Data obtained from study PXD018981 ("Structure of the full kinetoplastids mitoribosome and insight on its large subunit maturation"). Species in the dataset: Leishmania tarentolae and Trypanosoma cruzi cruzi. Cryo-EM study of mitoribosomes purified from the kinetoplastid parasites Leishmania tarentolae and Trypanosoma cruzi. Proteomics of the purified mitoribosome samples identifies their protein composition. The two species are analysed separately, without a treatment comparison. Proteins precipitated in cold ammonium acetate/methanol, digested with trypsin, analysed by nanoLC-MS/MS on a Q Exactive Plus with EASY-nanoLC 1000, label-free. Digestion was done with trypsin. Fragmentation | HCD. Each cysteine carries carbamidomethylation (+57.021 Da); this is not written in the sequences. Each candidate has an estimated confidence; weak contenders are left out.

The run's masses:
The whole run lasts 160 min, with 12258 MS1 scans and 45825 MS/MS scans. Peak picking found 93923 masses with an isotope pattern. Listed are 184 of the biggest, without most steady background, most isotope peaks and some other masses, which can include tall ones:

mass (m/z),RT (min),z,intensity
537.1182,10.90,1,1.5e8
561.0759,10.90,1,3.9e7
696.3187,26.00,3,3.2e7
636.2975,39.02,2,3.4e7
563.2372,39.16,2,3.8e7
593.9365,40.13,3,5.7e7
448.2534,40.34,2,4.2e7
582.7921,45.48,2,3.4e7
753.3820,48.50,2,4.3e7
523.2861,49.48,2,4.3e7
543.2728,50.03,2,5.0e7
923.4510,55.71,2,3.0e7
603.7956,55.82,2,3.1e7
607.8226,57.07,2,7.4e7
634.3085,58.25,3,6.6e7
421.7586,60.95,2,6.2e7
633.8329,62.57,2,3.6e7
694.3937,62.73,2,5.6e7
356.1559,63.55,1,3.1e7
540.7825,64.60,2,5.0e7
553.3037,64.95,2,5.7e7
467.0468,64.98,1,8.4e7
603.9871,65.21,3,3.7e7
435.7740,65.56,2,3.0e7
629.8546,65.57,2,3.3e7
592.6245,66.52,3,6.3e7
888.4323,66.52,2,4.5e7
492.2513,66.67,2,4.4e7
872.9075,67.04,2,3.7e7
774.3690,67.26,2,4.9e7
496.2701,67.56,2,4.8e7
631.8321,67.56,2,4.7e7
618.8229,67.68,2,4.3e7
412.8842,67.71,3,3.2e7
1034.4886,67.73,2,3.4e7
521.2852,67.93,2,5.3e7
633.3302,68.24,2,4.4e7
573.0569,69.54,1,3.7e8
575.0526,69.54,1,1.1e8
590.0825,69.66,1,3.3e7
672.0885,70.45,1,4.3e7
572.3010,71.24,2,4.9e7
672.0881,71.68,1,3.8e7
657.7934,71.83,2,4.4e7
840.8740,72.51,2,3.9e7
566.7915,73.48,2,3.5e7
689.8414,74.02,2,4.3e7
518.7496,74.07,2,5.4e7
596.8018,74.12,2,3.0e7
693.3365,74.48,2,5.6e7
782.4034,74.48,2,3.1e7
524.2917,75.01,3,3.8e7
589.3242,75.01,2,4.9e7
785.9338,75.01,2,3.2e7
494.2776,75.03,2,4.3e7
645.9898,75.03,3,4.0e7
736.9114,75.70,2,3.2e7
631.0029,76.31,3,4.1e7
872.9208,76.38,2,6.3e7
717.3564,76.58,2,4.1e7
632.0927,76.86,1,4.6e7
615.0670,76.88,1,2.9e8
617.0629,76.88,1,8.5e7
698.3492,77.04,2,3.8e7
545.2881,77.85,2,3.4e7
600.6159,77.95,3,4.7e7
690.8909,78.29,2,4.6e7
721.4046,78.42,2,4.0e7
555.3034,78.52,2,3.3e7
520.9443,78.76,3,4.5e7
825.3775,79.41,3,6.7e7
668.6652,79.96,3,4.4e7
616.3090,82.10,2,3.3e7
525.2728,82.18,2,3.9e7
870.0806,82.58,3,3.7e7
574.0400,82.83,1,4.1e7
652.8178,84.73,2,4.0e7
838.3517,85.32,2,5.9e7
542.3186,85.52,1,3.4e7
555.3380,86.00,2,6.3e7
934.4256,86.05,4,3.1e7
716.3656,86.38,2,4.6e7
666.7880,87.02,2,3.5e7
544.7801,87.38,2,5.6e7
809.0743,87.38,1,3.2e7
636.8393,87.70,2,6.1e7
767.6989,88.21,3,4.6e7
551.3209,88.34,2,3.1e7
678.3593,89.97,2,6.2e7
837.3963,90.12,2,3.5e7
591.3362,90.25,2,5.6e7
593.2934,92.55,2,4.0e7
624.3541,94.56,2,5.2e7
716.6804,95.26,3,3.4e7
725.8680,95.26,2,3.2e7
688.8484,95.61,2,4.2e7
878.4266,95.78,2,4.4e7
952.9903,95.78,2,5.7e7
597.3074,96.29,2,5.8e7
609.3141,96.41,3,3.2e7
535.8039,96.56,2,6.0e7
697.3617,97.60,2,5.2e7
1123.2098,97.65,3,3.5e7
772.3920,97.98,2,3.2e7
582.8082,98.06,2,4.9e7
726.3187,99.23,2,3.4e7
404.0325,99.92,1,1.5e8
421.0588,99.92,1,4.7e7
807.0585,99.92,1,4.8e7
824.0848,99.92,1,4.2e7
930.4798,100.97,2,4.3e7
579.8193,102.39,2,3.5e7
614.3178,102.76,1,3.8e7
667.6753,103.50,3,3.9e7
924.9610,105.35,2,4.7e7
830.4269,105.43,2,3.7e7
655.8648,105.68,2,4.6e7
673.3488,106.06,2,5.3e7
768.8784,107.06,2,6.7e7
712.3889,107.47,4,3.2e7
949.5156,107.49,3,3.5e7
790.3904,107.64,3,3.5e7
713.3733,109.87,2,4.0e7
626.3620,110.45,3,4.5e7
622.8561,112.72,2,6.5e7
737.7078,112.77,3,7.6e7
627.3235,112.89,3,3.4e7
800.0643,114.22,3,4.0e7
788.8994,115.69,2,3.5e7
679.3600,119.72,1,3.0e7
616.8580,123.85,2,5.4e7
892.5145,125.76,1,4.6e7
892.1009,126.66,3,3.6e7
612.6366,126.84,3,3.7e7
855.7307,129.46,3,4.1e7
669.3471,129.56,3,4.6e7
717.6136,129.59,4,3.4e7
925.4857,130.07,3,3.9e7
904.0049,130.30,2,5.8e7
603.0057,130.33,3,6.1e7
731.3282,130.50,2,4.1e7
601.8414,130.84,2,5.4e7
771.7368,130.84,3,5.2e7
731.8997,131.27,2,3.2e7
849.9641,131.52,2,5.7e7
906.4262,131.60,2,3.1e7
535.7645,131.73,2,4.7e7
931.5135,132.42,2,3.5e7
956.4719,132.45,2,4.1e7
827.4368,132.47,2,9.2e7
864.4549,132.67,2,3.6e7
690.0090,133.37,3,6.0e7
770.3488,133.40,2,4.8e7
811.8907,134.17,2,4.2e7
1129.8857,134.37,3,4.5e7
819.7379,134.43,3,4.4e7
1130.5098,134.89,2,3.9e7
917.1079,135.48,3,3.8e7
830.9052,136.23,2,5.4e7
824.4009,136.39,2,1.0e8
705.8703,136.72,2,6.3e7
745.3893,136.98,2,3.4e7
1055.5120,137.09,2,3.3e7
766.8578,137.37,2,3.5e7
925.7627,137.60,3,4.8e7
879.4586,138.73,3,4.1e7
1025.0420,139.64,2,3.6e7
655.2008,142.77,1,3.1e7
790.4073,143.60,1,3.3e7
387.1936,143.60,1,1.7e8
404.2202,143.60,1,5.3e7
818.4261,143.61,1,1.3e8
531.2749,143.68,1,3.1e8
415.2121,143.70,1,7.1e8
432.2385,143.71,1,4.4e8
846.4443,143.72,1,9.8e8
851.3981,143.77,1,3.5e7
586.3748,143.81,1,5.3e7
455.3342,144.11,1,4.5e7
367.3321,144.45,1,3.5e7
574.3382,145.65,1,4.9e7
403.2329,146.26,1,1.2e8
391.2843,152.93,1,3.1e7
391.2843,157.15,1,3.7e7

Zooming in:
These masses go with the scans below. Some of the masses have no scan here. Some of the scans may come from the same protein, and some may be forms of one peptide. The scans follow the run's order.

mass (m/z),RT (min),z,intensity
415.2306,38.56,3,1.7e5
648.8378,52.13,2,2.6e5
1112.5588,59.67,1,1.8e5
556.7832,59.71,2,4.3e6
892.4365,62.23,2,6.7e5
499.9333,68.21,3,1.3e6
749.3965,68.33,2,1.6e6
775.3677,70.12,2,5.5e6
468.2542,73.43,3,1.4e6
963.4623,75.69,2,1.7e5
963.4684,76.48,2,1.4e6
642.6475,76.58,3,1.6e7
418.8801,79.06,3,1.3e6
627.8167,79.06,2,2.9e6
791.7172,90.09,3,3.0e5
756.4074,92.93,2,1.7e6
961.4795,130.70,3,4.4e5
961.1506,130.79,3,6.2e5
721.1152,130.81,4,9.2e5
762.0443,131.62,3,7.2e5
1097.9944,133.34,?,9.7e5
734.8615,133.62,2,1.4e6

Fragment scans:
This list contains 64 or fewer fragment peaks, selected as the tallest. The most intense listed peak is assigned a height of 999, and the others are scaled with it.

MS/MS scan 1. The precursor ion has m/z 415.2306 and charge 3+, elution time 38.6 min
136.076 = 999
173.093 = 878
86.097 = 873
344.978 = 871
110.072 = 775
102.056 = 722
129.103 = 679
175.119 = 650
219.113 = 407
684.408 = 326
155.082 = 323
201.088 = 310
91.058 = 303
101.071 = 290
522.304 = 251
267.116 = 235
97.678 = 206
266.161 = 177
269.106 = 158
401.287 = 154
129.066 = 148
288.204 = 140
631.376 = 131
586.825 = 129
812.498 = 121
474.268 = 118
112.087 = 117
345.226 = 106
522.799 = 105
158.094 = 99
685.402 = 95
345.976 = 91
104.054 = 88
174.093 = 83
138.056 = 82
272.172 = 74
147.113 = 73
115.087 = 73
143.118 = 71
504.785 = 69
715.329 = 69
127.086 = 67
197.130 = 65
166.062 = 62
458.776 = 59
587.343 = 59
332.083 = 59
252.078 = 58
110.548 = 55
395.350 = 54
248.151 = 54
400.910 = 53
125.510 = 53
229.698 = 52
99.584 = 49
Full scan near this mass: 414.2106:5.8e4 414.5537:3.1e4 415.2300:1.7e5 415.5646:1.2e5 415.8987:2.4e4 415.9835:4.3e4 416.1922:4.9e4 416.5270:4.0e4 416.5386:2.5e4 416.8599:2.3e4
Shortlist:
#1 AEQQRTELLR [0.95]
Ions assigned:
L/I immonium 86.097
Q immonium 101.071
E immonium 102.056
R-NH3 immonium 112.087
y1-NH3 158.094
a2 173.093
y1 175.119
b2 201.088
y2 288.204
y3 401.287
y8^2 522.304
y9^2 586.825
y5 631.376
Apparently also in the isolation window: YMHKPIEAVR [z=3] - y3 345.226, y4 474.268, y6 684.408, y7 812.498

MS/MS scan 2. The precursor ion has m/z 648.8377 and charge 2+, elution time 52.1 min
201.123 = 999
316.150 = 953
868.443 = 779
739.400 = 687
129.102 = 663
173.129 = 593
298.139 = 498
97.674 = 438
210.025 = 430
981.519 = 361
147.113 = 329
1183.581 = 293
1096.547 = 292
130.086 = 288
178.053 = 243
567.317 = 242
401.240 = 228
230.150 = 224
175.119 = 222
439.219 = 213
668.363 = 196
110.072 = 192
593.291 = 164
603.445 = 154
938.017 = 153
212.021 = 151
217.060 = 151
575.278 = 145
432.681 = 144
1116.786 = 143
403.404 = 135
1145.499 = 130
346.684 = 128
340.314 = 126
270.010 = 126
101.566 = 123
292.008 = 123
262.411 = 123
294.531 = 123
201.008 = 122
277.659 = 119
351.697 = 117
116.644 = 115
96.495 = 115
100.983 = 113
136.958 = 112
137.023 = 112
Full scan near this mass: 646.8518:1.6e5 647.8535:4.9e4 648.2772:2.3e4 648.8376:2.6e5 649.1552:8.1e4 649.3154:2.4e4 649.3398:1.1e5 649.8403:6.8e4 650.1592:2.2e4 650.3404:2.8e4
Shortlist:
#1 LSDIEATKYEK [0.99]
Ions assigned:
y1-H2O 129.102
y1-NH3 130.086
y1 147.113
a2 173.129
b2 201.123
int TK 230.150
b3-H2O 298.139
b3 316.150
y3 439.219
y4 567.317
y5 668.363
y6 739.400
y7 868.443
y8 981.519
y9 1096.547
y10 1183.581

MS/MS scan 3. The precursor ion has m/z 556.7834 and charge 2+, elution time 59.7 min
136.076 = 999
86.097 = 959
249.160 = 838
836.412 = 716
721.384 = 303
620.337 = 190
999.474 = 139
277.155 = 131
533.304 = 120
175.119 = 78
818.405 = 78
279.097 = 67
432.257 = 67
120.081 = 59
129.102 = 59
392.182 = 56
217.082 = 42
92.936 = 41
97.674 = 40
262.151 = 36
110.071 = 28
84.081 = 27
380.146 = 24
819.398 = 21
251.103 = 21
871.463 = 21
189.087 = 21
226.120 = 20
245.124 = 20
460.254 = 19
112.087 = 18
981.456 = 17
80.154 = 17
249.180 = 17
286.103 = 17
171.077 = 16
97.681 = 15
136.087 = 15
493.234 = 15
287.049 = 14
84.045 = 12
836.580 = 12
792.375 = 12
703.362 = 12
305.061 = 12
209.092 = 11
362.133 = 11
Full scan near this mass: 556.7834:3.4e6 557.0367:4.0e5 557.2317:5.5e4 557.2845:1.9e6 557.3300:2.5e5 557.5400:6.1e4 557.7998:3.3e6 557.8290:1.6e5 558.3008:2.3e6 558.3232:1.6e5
Shortlist:
#1 LYDTSTGLSR [0.99]
Ions assigned:
L/I immonium 86.097
R-NH3 immonium 112.087
Y immonium 136.076
int TS-H2O 171.077
y1 175.119
int TS 189.087
int DT 217.082
y2-NH3 245.124
a2 249.160
int YD-CO 251.103
y2 262.151
b2 277.155
int YD 279.097
int YDT-H2O 362.133
int YDT 380.146
b3 392.182
y4 432.257
b4 493.234
y5 533.304
y6 620.337
y7 721.384
y8-H2O 818.405
y8 836.412
y9-H2O 981.456
y9 999.474

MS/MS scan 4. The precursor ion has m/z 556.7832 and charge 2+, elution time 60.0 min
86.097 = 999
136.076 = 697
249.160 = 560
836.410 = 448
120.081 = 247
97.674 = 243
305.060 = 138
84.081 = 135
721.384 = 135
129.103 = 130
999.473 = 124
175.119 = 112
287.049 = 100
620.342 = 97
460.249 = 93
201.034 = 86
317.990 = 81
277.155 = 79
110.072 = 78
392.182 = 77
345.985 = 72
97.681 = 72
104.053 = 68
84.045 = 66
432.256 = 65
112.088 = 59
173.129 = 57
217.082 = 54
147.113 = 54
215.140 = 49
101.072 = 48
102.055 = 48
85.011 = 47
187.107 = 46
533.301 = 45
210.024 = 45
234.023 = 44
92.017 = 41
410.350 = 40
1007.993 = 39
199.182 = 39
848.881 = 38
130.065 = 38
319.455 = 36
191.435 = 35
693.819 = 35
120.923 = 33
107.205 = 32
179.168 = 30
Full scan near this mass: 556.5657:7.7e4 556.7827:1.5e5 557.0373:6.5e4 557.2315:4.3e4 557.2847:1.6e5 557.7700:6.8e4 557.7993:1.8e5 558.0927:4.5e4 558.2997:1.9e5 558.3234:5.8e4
Same precursor as scan 3 and at about the same time. Recurring here: scan 3's b3, y1, y4, y5, y6, y7, y8 and y9.
Shortlist:
#1 LYDTSTGLSR [0.99]
Ions assigned:
L/I immonium 86.097
R-NH3 immonium 112.088
Y immonium 136.076
y1 175.119
int DT 217.082
a2 249.160
b2 277.155
b3 392.182
y4 432.256
y5 533.301
y6 620.342
y7 721.384
y8 836.410
y9 999.473

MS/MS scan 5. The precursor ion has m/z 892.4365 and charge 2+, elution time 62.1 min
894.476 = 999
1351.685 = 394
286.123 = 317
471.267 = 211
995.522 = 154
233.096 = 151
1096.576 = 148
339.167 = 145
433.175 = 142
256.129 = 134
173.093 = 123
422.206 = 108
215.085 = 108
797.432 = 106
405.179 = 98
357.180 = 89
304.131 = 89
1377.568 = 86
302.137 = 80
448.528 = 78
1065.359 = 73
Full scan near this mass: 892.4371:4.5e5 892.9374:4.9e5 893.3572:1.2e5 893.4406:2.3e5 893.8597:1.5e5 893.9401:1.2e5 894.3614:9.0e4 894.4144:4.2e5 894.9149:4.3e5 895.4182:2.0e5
Shortlist:
#1 MTAEPSATTPPSAAPGAAR [0.90]
Ions assigned:
int TA 173.093
b2-H2O 215.085
b2 233.096
int PSA 256.129
b3-H2O 286.123
int TAE 302.137
b3 304.131
a4 405.179
b4 433.175
y5 471.267
y9 797.432
y10 894.476
y11 995.522
y12 1096.576
y15 1351.685

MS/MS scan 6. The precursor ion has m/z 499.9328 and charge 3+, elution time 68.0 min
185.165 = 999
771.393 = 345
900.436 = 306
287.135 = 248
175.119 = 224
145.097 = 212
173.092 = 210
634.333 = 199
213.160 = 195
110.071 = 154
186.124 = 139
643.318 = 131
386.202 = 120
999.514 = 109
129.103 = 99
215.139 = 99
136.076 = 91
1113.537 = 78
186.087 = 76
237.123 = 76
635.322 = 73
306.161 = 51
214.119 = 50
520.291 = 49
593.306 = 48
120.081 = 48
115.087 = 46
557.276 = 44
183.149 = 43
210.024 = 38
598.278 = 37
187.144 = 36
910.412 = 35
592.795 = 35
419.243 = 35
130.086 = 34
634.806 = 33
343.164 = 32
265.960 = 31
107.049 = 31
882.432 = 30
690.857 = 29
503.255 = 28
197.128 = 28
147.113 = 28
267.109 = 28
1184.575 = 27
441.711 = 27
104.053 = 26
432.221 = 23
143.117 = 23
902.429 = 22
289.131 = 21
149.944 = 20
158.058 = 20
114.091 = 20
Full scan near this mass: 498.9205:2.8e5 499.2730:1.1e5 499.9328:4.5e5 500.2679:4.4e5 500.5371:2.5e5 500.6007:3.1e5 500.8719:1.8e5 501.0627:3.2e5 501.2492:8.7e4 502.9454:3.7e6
Shortlist:
#1 VITANVEHNTLMR [0.99]
Ions assigned:
M immonium 104.053
H immonium 110.071
int TA-CO 145.097
int TA 173.092
y1 175.119
a2 185.165
int AN 186.087
int NV-CO 186.124
int IT-CO 187.144
int IT-H2O 197.128
b2 213.160
int NV 214.119
int IT 215.139
int EH 267.109
int TAN 287.135
y2-NH3 289.131
y2 306.161
int NVE 343.164
y6^2 386.202
y3 419.243
y4 520.291
y9^2 557.276
y10^2 592.795
y5 634.333
y11-NH3^2 634.806
y11^2 643.318
y12-H2O^2 690.857
y6 771.393
y7-H2O 882.432
y7 900.436
y9 1113.537
y10 1184.575

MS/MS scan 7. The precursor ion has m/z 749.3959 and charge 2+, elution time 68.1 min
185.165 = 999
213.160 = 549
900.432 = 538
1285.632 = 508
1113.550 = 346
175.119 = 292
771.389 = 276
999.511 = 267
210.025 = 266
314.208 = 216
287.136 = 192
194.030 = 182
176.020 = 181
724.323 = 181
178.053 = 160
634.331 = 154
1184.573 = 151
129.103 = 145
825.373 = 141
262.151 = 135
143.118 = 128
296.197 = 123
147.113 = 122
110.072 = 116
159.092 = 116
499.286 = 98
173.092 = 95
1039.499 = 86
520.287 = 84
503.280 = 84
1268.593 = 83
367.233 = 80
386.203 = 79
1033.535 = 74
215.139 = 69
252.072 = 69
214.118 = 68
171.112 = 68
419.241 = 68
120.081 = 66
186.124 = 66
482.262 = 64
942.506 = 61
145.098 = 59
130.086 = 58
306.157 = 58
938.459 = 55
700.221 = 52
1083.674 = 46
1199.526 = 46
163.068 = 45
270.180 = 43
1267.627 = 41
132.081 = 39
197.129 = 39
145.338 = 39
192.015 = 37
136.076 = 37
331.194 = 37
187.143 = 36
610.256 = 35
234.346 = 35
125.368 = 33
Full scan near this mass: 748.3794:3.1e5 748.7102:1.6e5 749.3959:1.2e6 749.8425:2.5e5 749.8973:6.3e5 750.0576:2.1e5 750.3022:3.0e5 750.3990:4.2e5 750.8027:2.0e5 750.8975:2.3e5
Same neutral mass as scan 6, in a different charge state and at about the same time. Shared peaks include scan 6's y3, y4, y5, y6, y6^2, y7, y9 and y10.
Shortlist:
#1 VITANVEHNTLMR [0.99]
Ions assigned:
H immonium 110.072
int TA-CO 145.098
int TA 173.092
y1 175.119
a2 185.165
int NV-CO 186.124
int IT-CO 187.143
int IT-H2O 197.129
b2 213.160
int NV 214.118
int IT 215.139
int TAN 287.136
b3-H2O 296.197
y2 306.157
b3 314.208
b4-H2O 367.233
y6^2 386.203
y3 419.241
b5-NH3 482.262
b5 499.286
y4 520.287
y5 634.331
y6 771.389
y7 900.432
y8 999.511
y9 1113.550
y10 1184.573
y11-H2O 1267.627
y11-NH3 1268.593
y11 1285.632
Apparently also in the isolation window: AVECTITPYSDSR [z=2] - b2 171.112, y2 262.151, y6 724.323, y7 825.373, y8 938.459, y9 1039.499, y10 1199.526

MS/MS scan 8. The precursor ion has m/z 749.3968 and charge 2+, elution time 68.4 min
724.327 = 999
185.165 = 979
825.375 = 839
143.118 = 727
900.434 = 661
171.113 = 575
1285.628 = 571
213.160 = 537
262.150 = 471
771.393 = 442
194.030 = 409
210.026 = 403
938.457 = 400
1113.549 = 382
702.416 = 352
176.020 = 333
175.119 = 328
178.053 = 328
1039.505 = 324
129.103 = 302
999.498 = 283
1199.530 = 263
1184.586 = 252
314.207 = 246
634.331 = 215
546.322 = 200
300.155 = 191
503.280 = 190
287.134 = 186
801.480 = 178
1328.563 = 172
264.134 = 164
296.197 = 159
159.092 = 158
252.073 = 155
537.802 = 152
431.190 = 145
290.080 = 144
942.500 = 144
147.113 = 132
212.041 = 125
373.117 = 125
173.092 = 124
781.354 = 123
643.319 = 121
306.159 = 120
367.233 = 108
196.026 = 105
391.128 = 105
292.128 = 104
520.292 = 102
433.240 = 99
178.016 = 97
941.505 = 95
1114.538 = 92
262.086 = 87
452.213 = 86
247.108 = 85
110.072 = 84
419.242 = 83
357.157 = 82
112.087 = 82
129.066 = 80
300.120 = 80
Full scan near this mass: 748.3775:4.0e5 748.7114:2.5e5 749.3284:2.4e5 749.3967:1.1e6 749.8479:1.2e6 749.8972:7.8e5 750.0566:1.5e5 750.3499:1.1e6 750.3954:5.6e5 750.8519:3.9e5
Same precursor as scan 7 and at about the same time. Shared peaks include scan 7's y4, y5, y6, y7, y8, y9, y10 and y11.
Shortlist:
#1 VITANVEHNTLMR [0.99]
Ions assigned:
H immonium 110.072
R-NH3 immonium 112.087
y1 175.119
a2 185.165
b2 213.160
int TAN 287.134
b3-H2O 296.197
y2 306.159
b3 314.207
b4-H2O 367.233
y3 419.242
y4 520.292
y5 634.331
y11^2 643.319
y6 771.393
y7 900.434
y8 999.498
y9 1113.549
y10 1184.586
y11 1285.628
Apparently also in the isolation window: AVECTITPYSDSR [z=2] - b2 171.113, y2 262.150, b3 300.155, y6 724.327, y7 825.375, y8 938.457, y9 1039.505, y10 1199.530

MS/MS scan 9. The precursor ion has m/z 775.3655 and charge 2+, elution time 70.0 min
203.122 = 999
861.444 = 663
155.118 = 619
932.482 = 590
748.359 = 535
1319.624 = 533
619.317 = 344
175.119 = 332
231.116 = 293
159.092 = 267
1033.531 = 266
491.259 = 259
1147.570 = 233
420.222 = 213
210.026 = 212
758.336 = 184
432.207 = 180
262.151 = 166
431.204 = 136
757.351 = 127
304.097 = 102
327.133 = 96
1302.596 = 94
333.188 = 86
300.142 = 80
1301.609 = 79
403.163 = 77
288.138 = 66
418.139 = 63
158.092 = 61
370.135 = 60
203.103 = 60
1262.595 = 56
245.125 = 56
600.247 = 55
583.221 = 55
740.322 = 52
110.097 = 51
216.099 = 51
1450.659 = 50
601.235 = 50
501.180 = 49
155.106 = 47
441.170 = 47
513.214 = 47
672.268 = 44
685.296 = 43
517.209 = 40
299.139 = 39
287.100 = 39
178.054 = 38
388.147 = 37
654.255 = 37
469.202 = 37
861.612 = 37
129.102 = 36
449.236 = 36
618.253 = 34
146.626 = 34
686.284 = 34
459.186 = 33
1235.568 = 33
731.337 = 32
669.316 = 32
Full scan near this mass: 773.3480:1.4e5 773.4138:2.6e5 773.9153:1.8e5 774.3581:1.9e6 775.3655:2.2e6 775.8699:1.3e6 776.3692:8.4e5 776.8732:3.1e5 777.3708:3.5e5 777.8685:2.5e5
Shortlist:
#1 VMGDNTALEQASASR [0.99]
Ions assigned:
y1-NH3 158.092
y1 175.119
a2 203.122
int NT 216.099
b2 231.116
y2-NH3 245.125
y2 262.151
int GDN 287.100
b3 288.138
int MGD 304.097
y3 333.188
int GDNT 388.147
b4 403.163
int MGDN 418.139
y4 420.222
y5 491.259
b5 517.209
b6-H2O 600.247
b6-NH3 601.235
b6 618.253
y6 619.317
b7-NH3 672.268
y7-NH3 731.337
y7 748.359
y8 861.444
y9 932.482
y10 1033.531
y11 1147.570
y12 1262.595
y13-H2O 1301.609
y13-NH3 1302.596
y13 1319.624
y14 1450.659

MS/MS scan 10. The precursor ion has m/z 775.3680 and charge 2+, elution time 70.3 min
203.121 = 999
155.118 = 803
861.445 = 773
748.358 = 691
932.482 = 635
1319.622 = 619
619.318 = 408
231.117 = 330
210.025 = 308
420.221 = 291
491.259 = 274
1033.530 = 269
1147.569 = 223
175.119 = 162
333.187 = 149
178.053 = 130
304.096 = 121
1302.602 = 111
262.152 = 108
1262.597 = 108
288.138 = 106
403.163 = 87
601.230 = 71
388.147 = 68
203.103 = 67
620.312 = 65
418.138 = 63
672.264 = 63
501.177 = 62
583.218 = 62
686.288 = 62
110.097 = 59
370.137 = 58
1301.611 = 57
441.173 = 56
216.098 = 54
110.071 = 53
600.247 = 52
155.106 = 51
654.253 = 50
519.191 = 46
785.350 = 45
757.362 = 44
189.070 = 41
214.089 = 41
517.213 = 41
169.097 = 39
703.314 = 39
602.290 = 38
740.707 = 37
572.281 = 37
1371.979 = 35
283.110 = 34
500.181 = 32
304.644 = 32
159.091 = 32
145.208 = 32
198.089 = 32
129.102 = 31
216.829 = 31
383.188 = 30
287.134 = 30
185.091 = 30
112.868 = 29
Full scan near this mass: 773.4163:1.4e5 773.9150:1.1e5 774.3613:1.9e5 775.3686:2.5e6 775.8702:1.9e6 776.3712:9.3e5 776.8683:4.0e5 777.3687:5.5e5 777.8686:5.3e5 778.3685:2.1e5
Same precursor as scan 9 and at about the same time. Recurring here: scan 9's y6, y7, y8, y9, y10, y11, y12 and y13.
Shortlist:
#1 VMGDNTALEQASASR [0.99]
Ions assigned:
y1 175.119
int MG 189.070
int NT-H2O 198.089
a2 203.121
int NT 216.098
b2 231.117
y2 262.152
int NTA 287.134
b3 288.138
int MGD 304.096
y3 333.187
int GDNT 388.147
b4 403.163
int MGDN 418.138
y4 420.221
y5 491.259
b5-NH3 500.181
b5 517.213
b6-H2O 600.247
b6-NH3 601.230
y6-NH3 602.290
y6 619.318
b7-NH3 672.264
y7 748.358
b8-NH3 785.350
y8 861.445
y9 932.482
y10 1033.530
y11 1147.569
y12 1262.597
y13-H2O 1301.611
y13-NH3 1302.602
y13 1319.622

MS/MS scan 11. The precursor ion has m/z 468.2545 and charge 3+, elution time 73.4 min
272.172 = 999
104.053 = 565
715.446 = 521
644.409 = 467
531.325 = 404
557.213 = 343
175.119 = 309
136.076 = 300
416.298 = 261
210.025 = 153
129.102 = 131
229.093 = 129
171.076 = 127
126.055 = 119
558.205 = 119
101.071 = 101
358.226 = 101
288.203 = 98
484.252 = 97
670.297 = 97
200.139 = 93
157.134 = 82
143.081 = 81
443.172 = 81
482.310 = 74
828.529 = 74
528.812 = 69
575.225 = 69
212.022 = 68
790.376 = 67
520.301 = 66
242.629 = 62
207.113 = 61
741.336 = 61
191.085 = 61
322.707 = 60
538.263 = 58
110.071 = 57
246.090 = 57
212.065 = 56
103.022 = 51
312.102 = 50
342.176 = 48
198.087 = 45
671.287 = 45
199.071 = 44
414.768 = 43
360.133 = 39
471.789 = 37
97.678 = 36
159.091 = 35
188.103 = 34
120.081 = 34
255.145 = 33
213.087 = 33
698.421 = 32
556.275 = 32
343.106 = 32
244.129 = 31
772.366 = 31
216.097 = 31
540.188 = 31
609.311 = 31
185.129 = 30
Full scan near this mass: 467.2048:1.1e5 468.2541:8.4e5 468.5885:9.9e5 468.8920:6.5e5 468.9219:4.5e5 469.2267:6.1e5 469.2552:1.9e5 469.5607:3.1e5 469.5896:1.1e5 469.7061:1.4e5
Shortlist:
#1 QSMNNLAIDKIR [0.99]
Ions assigned:
a1 101.071
M immonium 104.053
int LA-CO 157.134
y1 175.119
int LA 185.129
a2 188.103
b2-H2O 198.087
b2-NH3 199.071
y3-NH3^2 200.139
b2 216.097
int NN 229.093
int DK 244.129
int MN 246.090
y2 288.203
y5^2 322.707
int NNL 342.176
y6^2 358.226
int MNN 360.133
y7^2 414.768
y3 416.298
b4-H2O 443.172
y8^2 471.789
y9-NH3^2 520.301
y9^2 528.812
y4 531.325
b5-H2O 557.213
b5 575.225
y5 644.409
b6-H2O 670.297
b6-NH3 671.287
y6-NH3 698.421
y6 715.446
b7-H2O 741.336
y7 828.529

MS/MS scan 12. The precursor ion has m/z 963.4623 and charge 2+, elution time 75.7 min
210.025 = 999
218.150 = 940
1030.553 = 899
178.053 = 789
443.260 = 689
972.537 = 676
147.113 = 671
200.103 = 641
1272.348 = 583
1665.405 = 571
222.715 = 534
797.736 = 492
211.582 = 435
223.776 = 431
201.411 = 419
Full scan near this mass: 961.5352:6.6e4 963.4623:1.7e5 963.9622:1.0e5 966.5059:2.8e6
Shortlist:
#1 AQESDASHQAALLEQEAK [0.60]
Ions assigned:
y1 147.113
b2 200.103
y2 218.150
y9 972.537

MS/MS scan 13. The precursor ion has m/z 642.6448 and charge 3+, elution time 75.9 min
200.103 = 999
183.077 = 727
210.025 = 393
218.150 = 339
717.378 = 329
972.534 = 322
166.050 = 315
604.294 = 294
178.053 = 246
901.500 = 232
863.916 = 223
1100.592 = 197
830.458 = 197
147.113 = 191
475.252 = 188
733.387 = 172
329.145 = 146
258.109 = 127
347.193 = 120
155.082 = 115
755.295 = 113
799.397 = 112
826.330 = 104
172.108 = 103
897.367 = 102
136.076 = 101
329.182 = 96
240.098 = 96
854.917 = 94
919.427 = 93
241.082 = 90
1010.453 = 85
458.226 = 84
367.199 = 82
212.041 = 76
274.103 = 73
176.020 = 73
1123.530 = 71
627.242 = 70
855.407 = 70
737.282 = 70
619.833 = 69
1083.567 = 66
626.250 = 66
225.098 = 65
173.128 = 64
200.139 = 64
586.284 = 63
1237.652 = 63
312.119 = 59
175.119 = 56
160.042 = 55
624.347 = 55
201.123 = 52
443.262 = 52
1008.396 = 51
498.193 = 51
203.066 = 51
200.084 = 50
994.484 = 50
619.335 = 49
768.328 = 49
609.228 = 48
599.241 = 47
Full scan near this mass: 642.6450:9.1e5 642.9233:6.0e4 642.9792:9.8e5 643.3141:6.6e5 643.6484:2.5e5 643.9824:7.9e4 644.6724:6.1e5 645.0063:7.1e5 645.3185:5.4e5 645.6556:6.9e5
Shortlist:
#1 AQESDASHQAALLEQEAK [0.99]
Ions assigned:
y1 147.113
a2 172.108
b2-NH3 183.077
b2 200.103
y2-H2O 200.139
y2-NH3 201.123
int SD 203.066
y2 218.150
int SH 225.098
int QE-H2O 240.098
int QE 258.109
int SDA 274.103
b3-NH3 312.119
b3 329.145
y3-H2O 329.182
y3 347.193
y4-NH3 458.226
y4 475.252
y5-H2O 586.284
y5 604.294
y11^2 619.335
y11^2 isotope 619.833
y6 717.378
y15^2 799.397
b8 826.330
y7 830.458
y16-H2O^2 854.917
y16-NH3^2 855.407
y16^2 863.916
y8 901.500
y17-NH3^2 919.427
y9 972.534
b10-NH3 1008.396
y10-NH3 1083.567
y10 1100.592
y11 1237.652

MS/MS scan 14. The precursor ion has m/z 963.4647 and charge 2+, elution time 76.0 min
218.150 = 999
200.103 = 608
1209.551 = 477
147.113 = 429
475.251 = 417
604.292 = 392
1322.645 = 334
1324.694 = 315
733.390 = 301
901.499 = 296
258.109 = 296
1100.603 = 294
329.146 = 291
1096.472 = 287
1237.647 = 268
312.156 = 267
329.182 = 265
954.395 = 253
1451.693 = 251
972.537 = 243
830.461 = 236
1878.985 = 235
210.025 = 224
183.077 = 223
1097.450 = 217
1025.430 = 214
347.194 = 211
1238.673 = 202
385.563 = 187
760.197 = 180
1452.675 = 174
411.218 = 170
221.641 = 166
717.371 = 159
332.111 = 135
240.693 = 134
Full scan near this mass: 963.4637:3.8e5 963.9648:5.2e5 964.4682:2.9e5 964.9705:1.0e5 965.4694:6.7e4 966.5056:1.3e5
Same neutral mass as scan 13, at another charge and at about the same time. The peaks in common include scan 13's y4, y5, y6, y7, y8, y9, y10 and y11.
Shortlist:
#1 AQESDASHQAALLEQEAK [0.99]
Ions assigned:
y1 147.113
b2-NH3 183.077
b2 200.103
y2 218.150
int QE 258.109
b3 329.146
y3-H2O 329.182
int ESD 332.111
y3 347.194
y4 475.251
y5 604.292
y6 717.371
y7 830.461
y8 901.499
b9 954.395
y9 972.537
b10 1025.430
b11 1096.472
y10 1100.603
b12 1209.551
y11 1237.647
b13 1322.645
y12 1324.694
b14 1451.693

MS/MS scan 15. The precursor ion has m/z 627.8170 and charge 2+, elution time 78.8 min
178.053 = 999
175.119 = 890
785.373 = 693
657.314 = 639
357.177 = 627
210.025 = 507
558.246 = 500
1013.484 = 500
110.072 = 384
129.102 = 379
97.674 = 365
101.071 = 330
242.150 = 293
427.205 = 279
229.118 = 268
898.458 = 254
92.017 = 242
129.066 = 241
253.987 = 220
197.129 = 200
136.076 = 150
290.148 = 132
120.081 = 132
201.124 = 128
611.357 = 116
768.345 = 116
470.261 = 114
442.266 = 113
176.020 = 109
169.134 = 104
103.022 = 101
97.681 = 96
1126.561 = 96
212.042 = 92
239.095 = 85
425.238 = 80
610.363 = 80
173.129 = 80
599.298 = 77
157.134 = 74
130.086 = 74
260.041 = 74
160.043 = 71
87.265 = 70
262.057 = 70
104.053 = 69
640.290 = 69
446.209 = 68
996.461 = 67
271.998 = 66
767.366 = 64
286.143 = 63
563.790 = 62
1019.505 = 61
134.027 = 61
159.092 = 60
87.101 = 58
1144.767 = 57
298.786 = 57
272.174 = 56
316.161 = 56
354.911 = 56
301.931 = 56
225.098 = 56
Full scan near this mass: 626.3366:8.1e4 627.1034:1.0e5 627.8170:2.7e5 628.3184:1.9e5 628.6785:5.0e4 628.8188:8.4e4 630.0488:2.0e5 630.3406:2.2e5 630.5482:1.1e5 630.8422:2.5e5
Shortlist:
#1 GALDLQVMHDR [0.99]
Ions assigned:
a2 101.071
M immonium 104.053
H immonium 110.072
b2 129.066
y1 175.119
int LD-CO 201.124
int LD 229.118
b3 242.150
y2 290.148
b4 357.177
y3 427.205
a5 442.266
b5 470.261
y4 558.246
y9^2 563.790
y5-NH3 640.290
y5 657.314
y6-H2O 767.366
y6-NH3 768.345
y6 785.373
y7 898.458
y8-NH3 996.461
y8 1013.484
y9 1126.561

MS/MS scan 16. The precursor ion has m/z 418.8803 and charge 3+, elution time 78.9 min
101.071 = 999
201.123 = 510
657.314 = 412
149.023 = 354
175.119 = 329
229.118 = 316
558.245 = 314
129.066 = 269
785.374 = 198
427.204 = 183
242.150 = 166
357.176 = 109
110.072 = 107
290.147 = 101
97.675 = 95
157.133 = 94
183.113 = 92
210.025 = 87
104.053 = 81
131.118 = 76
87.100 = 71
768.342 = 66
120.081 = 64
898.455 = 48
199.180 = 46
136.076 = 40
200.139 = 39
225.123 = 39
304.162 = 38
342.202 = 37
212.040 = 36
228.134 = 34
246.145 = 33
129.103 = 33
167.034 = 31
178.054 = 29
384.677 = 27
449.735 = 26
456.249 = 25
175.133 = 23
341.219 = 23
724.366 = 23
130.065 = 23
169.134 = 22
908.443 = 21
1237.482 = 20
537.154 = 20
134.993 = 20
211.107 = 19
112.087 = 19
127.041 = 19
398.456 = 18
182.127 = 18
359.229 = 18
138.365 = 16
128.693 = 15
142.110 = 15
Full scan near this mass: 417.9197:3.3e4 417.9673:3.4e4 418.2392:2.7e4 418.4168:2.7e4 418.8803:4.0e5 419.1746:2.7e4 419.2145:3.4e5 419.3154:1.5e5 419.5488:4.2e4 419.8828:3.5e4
The same neutral mass as scan 15, at another charge and at about the same time. Shared peaks include scan 15's b4, y1, y2, y3, y4, y5, y6 and y7.
Shortlist:
#1 GALDLQVMHDR [0.99]
Ions assigned:
a2 101.071
M immonium 104.053
H immonium 110.072
R-NH3 immonium 112.087
b2 129.066
y1 175.119
int QV-CO 200.139
int LD-CO 201.123
int QV 228.134
int LD 229.118
b3 242.150
y2 290.147
int LQV 341.219
int LDL 342.202
b4 357.176
y6-NH3^2 384.677
y3 427.204
y7^2 449.735
int DLQV 456.249
y4 558.245
y5 657.314
y6-NH3 768.342
y6 785.374
y7 898.455

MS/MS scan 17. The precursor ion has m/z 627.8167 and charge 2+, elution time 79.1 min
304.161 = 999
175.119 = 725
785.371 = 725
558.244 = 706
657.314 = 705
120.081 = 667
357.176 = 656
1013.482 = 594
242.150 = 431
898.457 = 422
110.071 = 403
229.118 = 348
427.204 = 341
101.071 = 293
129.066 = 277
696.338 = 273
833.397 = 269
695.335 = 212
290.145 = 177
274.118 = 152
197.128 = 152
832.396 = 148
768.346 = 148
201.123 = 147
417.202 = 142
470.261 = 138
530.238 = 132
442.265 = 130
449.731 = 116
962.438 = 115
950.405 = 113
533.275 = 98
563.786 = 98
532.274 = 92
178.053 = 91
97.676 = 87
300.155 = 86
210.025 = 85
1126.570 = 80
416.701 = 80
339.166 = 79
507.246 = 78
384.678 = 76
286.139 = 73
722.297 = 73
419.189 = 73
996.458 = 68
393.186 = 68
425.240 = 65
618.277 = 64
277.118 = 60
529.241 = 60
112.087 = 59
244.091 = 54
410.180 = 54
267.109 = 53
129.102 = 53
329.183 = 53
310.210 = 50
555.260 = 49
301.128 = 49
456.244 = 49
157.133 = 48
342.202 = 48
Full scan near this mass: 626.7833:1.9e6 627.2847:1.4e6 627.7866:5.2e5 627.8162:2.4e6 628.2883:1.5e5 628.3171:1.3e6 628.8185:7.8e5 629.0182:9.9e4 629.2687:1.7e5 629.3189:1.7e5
The same neutral mass as scan 16, in a different charge state and at about the same time. Shared peaks include scan 16's y1, y2, y3, y4, y5, y6, y7 and y7^2.
Shortlist:
#1 GALDLQVMHDR [0.99]
Ions assigned:
a2 101.071
H immonium 110.071
R-NH3 immonium 112.087
b2 129.066
y1 175.119
int LD-CO 201.123
int LD 229.118
b3 242.150
y2 290.145
int ALD 300.155
a4 329.183
b4-H2O 339.166
int LDL 342.202
b4 357.176
y6-NH3^2 384.678
y6^2 393.186
y3-NH3 410.180
y3 427.204
a5 442.265
y7^2 449.731
int DLQV 456.244
b5 470.261
y8^2 507.246
y4 558.244
y9^2 563.786
y5 657.314
y6-NH3 768.346
y6 785.371
y7 898.457
y8-NH3 996.458
y8 1013.482
y9 1126.570
Apparently also in the isolation window: GSFEHYLDER [z=2] - y2 304.161, y3 419.189, y4 532.274, y5 695.335, y6 832.396

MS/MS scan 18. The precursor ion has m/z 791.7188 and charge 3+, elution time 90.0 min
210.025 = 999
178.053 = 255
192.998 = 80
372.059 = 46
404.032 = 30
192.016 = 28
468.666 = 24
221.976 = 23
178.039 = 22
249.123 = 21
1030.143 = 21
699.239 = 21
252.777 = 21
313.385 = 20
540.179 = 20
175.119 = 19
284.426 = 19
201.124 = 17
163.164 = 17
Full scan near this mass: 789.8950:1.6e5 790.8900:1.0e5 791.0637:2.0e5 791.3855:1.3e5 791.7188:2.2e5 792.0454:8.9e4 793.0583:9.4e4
Shortlist:
#1 VTISCRASQDINNYLNWYR [0.35]
Ions assigned:
y1 175.119
b2 201.124

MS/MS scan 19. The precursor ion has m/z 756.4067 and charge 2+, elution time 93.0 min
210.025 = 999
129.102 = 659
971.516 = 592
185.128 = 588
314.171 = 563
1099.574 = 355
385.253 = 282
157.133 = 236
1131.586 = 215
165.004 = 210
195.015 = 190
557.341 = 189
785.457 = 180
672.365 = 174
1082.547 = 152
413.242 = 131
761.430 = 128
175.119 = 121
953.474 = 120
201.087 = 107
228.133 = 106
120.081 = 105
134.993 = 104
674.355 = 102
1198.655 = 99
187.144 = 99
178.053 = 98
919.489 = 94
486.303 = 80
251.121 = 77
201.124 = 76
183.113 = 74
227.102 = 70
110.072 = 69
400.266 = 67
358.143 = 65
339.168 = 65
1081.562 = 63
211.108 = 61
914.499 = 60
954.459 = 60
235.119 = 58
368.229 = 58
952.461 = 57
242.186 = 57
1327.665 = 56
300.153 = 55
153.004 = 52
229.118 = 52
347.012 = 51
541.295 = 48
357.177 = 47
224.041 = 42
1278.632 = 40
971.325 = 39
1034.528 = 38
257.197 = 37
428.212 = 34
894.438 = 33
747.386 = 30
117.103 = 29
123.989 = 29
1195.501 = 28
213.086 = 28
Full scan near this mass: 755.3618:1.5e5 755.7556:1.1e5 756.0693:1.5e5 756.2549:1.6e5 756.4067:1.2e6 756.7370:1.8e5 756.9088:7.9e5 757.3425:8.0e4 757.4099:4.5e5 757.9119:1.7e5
Shortlist:
#1 LAEVQGELDATPIR [0.99]
Ions assigned:
a2 157.133
y1 175.119
b2 185.128
int AE 201.087
int EV-CO 201.124
int EV-H2O 211.108
int VQ 228.133
int EV 229.118
int AEV 300.153
b3 314.171
int EVQ-H2O 339.168
int EVQ 357.177
y3-NH3 368.229
y3 385.253
b4 413.242
int AEVQ 428.212
y4 486.303
b5 541.295
y5 557.341
y6 672.365
y7 785.457
y8 914.499
y9 971.516
y10-H2O 1081.562
y10-NH3 1082.547
y10 1099.574
y11 1198.655
y12 1327.665

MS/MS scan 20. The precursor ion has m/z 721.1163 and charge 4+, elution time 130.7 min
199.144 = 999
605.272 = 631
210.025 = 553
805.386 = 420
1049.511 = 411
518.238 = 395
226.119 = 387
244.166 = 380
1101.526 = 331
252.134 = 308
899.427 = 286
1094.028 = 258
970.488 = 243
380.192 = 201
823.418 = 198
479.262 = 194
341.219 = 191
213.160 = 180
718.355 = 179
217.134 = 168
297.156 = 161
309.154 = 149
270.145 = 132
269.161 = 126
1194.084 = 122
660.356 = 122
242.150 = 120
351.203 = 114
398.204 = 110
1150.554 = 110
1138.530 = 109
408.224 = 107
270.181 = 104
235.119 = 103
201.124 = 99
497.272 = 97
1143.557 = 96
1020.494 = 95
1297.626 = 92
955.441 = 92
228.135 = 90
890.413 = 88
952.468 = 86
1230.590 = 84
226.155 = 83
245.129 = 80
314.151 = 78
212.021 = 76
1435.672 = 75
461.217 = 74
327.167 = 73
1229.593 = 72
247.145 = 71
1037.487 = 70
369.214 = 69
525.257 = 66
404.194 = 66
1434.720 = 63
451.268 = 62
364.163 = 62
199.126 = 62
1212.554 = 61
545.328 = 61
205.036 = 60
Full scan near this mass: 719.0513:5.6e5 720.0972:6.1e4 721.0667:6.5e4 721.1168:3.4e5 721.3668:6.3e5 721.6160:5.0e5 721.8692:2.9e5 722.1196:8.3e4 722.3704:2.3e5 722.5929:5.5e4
Shortlist:
#1 VVAGPATVFLEPHEHFTPFSLSGGCPK [0.99]
Ions assigned:
b2 199.144
int TV 201.124
int PF-CO 217.134
int AGP 226.119
y2-H2O 226.155
int VAG 228.135
int PH 235.119
y2 244.166
int PF 245.129
int VF 247.145
int PAT-H2O 252.134
int PAT 270.145
b3 270.181
int AGPA 297.156
int GPAT 327.167
int EPH 364.163
int PATV 369.214
y3 404.194
y4 461.217
y5 518.238
y10^2 525.257
y6 605.272
y7 718.355
y8 805.386
y16-H2O^2 890.413
y16^2 899.427
y9 952.468
y17-NH3^2 955.441
y18^2 1020.494
y10 1049.511
y19^2 1094.028
y20^2 1143.557
y11 1150.554
y21^2 1194.084
y22^2 1229.593
y12 1297.626
Apparently also in the isolation window: VLQMFYDDLAVK [z=2] - b2 213.160, b3 341.219, y5 545.328, y6 660.356, y7 823.418, y8 970.488, y9 1101.526

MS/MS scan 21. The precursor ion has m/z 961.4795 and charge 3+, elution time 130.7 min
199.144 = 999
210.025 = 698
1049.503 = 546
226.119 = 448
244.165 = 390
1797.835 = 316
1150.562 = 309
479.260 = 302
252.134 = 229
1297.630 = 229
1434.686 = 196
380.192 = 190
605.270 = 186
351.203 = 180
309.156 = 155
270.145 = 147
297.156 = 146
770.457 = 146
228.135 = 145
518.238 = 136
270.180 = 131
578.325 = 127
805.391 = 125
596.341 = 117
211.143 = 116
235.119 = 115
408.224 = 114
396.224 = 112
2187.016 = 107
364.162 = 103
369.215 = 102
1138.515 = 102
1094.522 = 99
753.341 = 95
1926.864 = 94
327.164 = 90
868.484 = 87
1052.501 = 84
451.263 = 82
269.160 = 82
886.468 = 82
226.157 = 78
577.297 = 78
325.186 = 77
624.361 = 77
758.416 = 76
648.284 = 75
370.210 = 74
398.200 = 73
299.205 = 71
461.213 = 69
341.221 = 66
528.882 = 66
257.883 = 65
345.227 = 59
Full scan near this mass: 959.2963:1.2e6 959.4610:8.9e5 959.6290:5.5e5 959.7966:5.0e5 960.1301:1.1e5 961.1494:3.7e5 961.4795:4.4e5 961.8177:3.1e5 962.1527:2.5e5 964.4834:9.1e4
Shortlist:
#1 VVAGPATVFLEPHEHFTPFSLSGGCPK via the M+1 peak [0.90]
Ions assigned:
b2 199.144
int AGP 226.119
y2-H2O 226.157
int VAG 228.135
int PH 235.119
y2 244.165
int PAT-H2O 252.134
int PAT 270.145
b3 270.180
int AGPA 297.156
int VAGP 325.186
int GPAT 327.164
int EPH 364.162
int PATV 369.215
y4 461.213
y5 518.238
b7-H2O 578.325
b7 596.341
y6 605.270
int PHEHF 648.284
y8 805.391
y10 1049.503
y11 1150.562
y12 1297.630
y13 1434.686
y16 1797.835
y17 1926.864
y19 2187.016

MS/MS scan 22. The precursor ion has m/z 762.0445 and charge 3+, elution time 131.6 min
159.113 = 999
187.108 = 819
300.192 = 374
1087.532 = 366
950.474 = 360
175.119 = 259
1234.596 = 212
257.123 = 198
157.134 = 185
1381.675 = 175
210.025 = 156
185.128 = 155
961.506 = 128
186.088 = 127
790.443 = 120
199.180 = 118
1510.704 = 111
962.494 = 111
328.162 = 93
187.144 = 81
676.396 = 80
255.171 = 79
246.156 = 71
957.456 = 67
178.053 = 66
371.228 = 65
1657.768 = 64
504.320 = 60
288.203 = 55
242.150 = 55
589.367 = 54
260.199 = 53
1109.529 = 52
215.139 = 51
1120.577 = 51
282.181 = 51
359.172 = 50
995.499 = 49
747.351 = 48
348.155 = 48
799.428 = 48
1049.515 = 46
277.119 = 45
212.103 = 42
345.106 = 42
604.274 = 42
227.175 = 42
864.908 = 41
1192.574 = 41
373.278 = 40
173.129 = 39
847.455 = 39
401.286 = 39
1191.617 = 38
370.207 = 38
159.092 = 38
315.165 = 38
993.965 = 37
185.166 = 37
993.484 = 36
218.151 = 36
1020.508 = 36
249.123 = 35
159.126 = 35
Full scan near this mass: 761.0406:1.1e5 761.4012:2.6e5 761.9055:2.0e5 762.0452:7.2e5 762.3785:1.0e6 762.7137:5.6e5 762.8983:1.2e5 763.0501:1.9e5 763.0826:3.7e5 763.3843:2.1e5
Shortlist:
#1 SVIAGQAFEFFHCNSSTLIR [0.99]
Ions assigned:
int IA-CO 157.134
a2 159.113
y1 175.119
int IA 185.128
int GQ 186.088
b2 187.108
int TL-CO 187.144
int LI-CO 199.180
int TL 215.139
int LI 227.175
int IAG 242.150
int FE-CO 249.123
int AGQ 257.123
int FE 277.119
b3-H2O 282.181
y2 288.203
b3 300.192
int AGQA 328.162
int AFE 348.155
int IAGQ 370.207
b4 371.228
y3 401.286
y5 589.367
y6 676.396
y12-NH3^2 747.351
y7 790.443
y14^2 864.908
y8 950.474
y16^2 957.456
y18^2 1049.515
y9 1087.532
y10 1234.596
y11 1381.675
y12 1510.704
y13 1657.768

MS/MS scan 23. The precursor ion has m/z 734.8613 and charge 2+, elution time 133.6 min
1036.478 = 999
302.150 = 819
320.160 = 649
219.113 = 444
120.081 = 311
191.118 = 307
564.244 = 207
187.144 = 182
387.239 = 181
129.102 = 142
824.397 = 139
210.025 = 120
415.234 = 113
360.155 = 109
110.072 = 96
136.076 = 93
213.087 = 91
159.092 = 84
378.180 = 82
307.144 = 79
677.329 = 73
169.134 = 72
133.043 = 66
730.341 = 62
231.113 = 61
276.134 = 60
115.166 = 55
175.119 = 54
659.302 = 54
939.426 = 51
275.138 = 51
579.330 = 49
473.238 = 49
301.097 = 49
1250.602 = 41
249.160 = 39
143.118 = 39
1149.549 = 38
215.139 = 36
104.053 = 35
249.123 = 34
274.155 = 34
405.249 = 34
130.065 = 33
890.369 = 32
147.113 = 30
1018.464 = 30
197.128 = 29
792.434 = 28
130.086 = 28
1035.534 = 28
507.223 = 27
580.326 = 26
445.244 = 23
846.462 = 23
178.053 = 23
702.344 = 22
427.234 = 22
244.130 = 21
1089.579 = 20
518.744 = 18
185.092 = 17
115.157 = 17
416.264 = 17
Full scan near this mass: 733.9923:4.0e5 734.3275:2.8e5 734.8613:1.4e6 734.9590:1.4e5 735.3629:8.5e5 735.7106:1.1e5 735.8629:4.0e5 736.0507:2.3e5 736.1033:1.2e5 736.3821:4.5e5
Shortlist:
#1 AFTIPDFIGEACK [0.99]
Ions assigned:
F immonium 120.081
y1-H2O 129.102
y1-NH3 130.086
C(cam) immonium 133.043
y1 147.113
int PD-CO 185.092
int TI-CO 187.144
a2 191.118
int TI-H2O 197.128
int PD 213.087
int TI 215.139
b2 219.113
int FT-H2O 231.113
int FT 249.123
b3-H2O 302.150
y2 307.144
b3 320.160
int PDF 360.155
y3 378.180
b4-H2O 415.234
int IPDF 473.238
y4 507.223
y9^2 518.744
y5 564.244
int PDFIGE 659.302
y6 677.329
y7 824.397
y8 939.426
y9-H2O 1018.464
y9 1036.478
y11 1250.602

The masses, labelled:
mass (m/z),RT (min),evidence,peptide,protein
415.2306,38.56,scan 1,AEQQRTELLR,Major vault protein-like protein (A0A640KGN1)
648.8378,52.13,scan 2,LSDIEATKYEK,Major vault protein-like protein (A0A640KGN1)
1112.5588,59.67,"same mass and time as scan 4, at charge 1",LYDTSTGLSR,Major vault protein-like protein (A0A640KGN1)
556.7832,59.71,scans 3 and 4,LYDTSTGLSR,Major vault protein-like protein (A0A640KGN1)
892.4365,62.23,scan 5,MTAEPSATTPPSAAPGAAR,Major vault protein-like protein (A0A640KGN1)
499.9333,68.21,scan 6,VITANVEHNTLMR,Major vault protein-like protein (A0A640KGN1)
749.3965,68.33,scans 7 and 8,VITANVEHNTLMR,Major vault protein-like protein (A0A640KGN1)
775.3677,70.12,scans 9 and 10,VMGDNTALEQASASR,Major vault protein-like protein (A0A640KGN1)
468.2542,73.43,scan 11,QSMNNLAIDKIR,Major vault protein-like protein (A0A640KGN1)
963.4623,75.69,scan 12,AQESDASHQAALLEQEAK (uncertain),"Major vault protein-like protein (A0A640KGN1), if the peptide is right"
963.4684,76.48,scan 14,AQESDASHQAALLEQEAK,Major vault protein-like protein (A0A640KGN1)
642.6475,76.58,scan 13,AQESDASHQAALLEQEAK,Major vault protein-like protein (A0A640KGN1)
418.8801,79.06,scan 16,GALDLQVMHDR,Major vault protein-like protein (A0A640KGN1)
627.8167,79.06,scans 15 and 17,GALDLQVMHDR,Major vault protein-like protein (A0A640KGN1)
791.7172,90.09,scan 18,VTISCRASQDINNYLNWYR (only a guess),-
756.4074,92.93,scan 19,LAEVQGELDATPIR,Major vault protein-like protein (A0A640KGN1)
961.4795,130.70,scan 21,VVAGPATVFLEPHEHFTPFSLSGGCPK via the M+1 peak,Major vault protein-like protein (A0A640KGN1)
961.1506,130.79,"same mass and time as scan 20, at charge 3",VVAGPATVFLEPHEHFTPFSLSGGCPK,Major vault protein-like protein (A0A640KGN1)
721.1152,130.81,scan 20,VVAGPATVFLEPHEHFTPFSLSGGCPK,Major vault protein-like protein (A0A640KGN1)
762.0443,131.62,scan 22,SVIAGQAFEFFHCNSSTLIR,Major vault protein-like protein (A0A640KGN1)
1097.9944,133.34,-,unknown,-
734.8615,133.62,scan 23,AFTIPDFIGEACK,Major vault protein-like protein (A0A640KGN1)

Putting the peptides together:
- Scans 1, 2, 3, 4, 5, 6, 7, 8, 9, 10, 11, 13, 14, 15, 16, 17, 19, 20, 21, 22 and 23: 13 peptides of Major vault protein-like protein (LtaPh_2102200, A0A640KGN1). These scans cover residues 551-600, 658-670, 678-697, 758-786, 789-813, 824-837, 864-875, 877-887 and 938-956 of its 958 residues. Scan 12 may belong here too.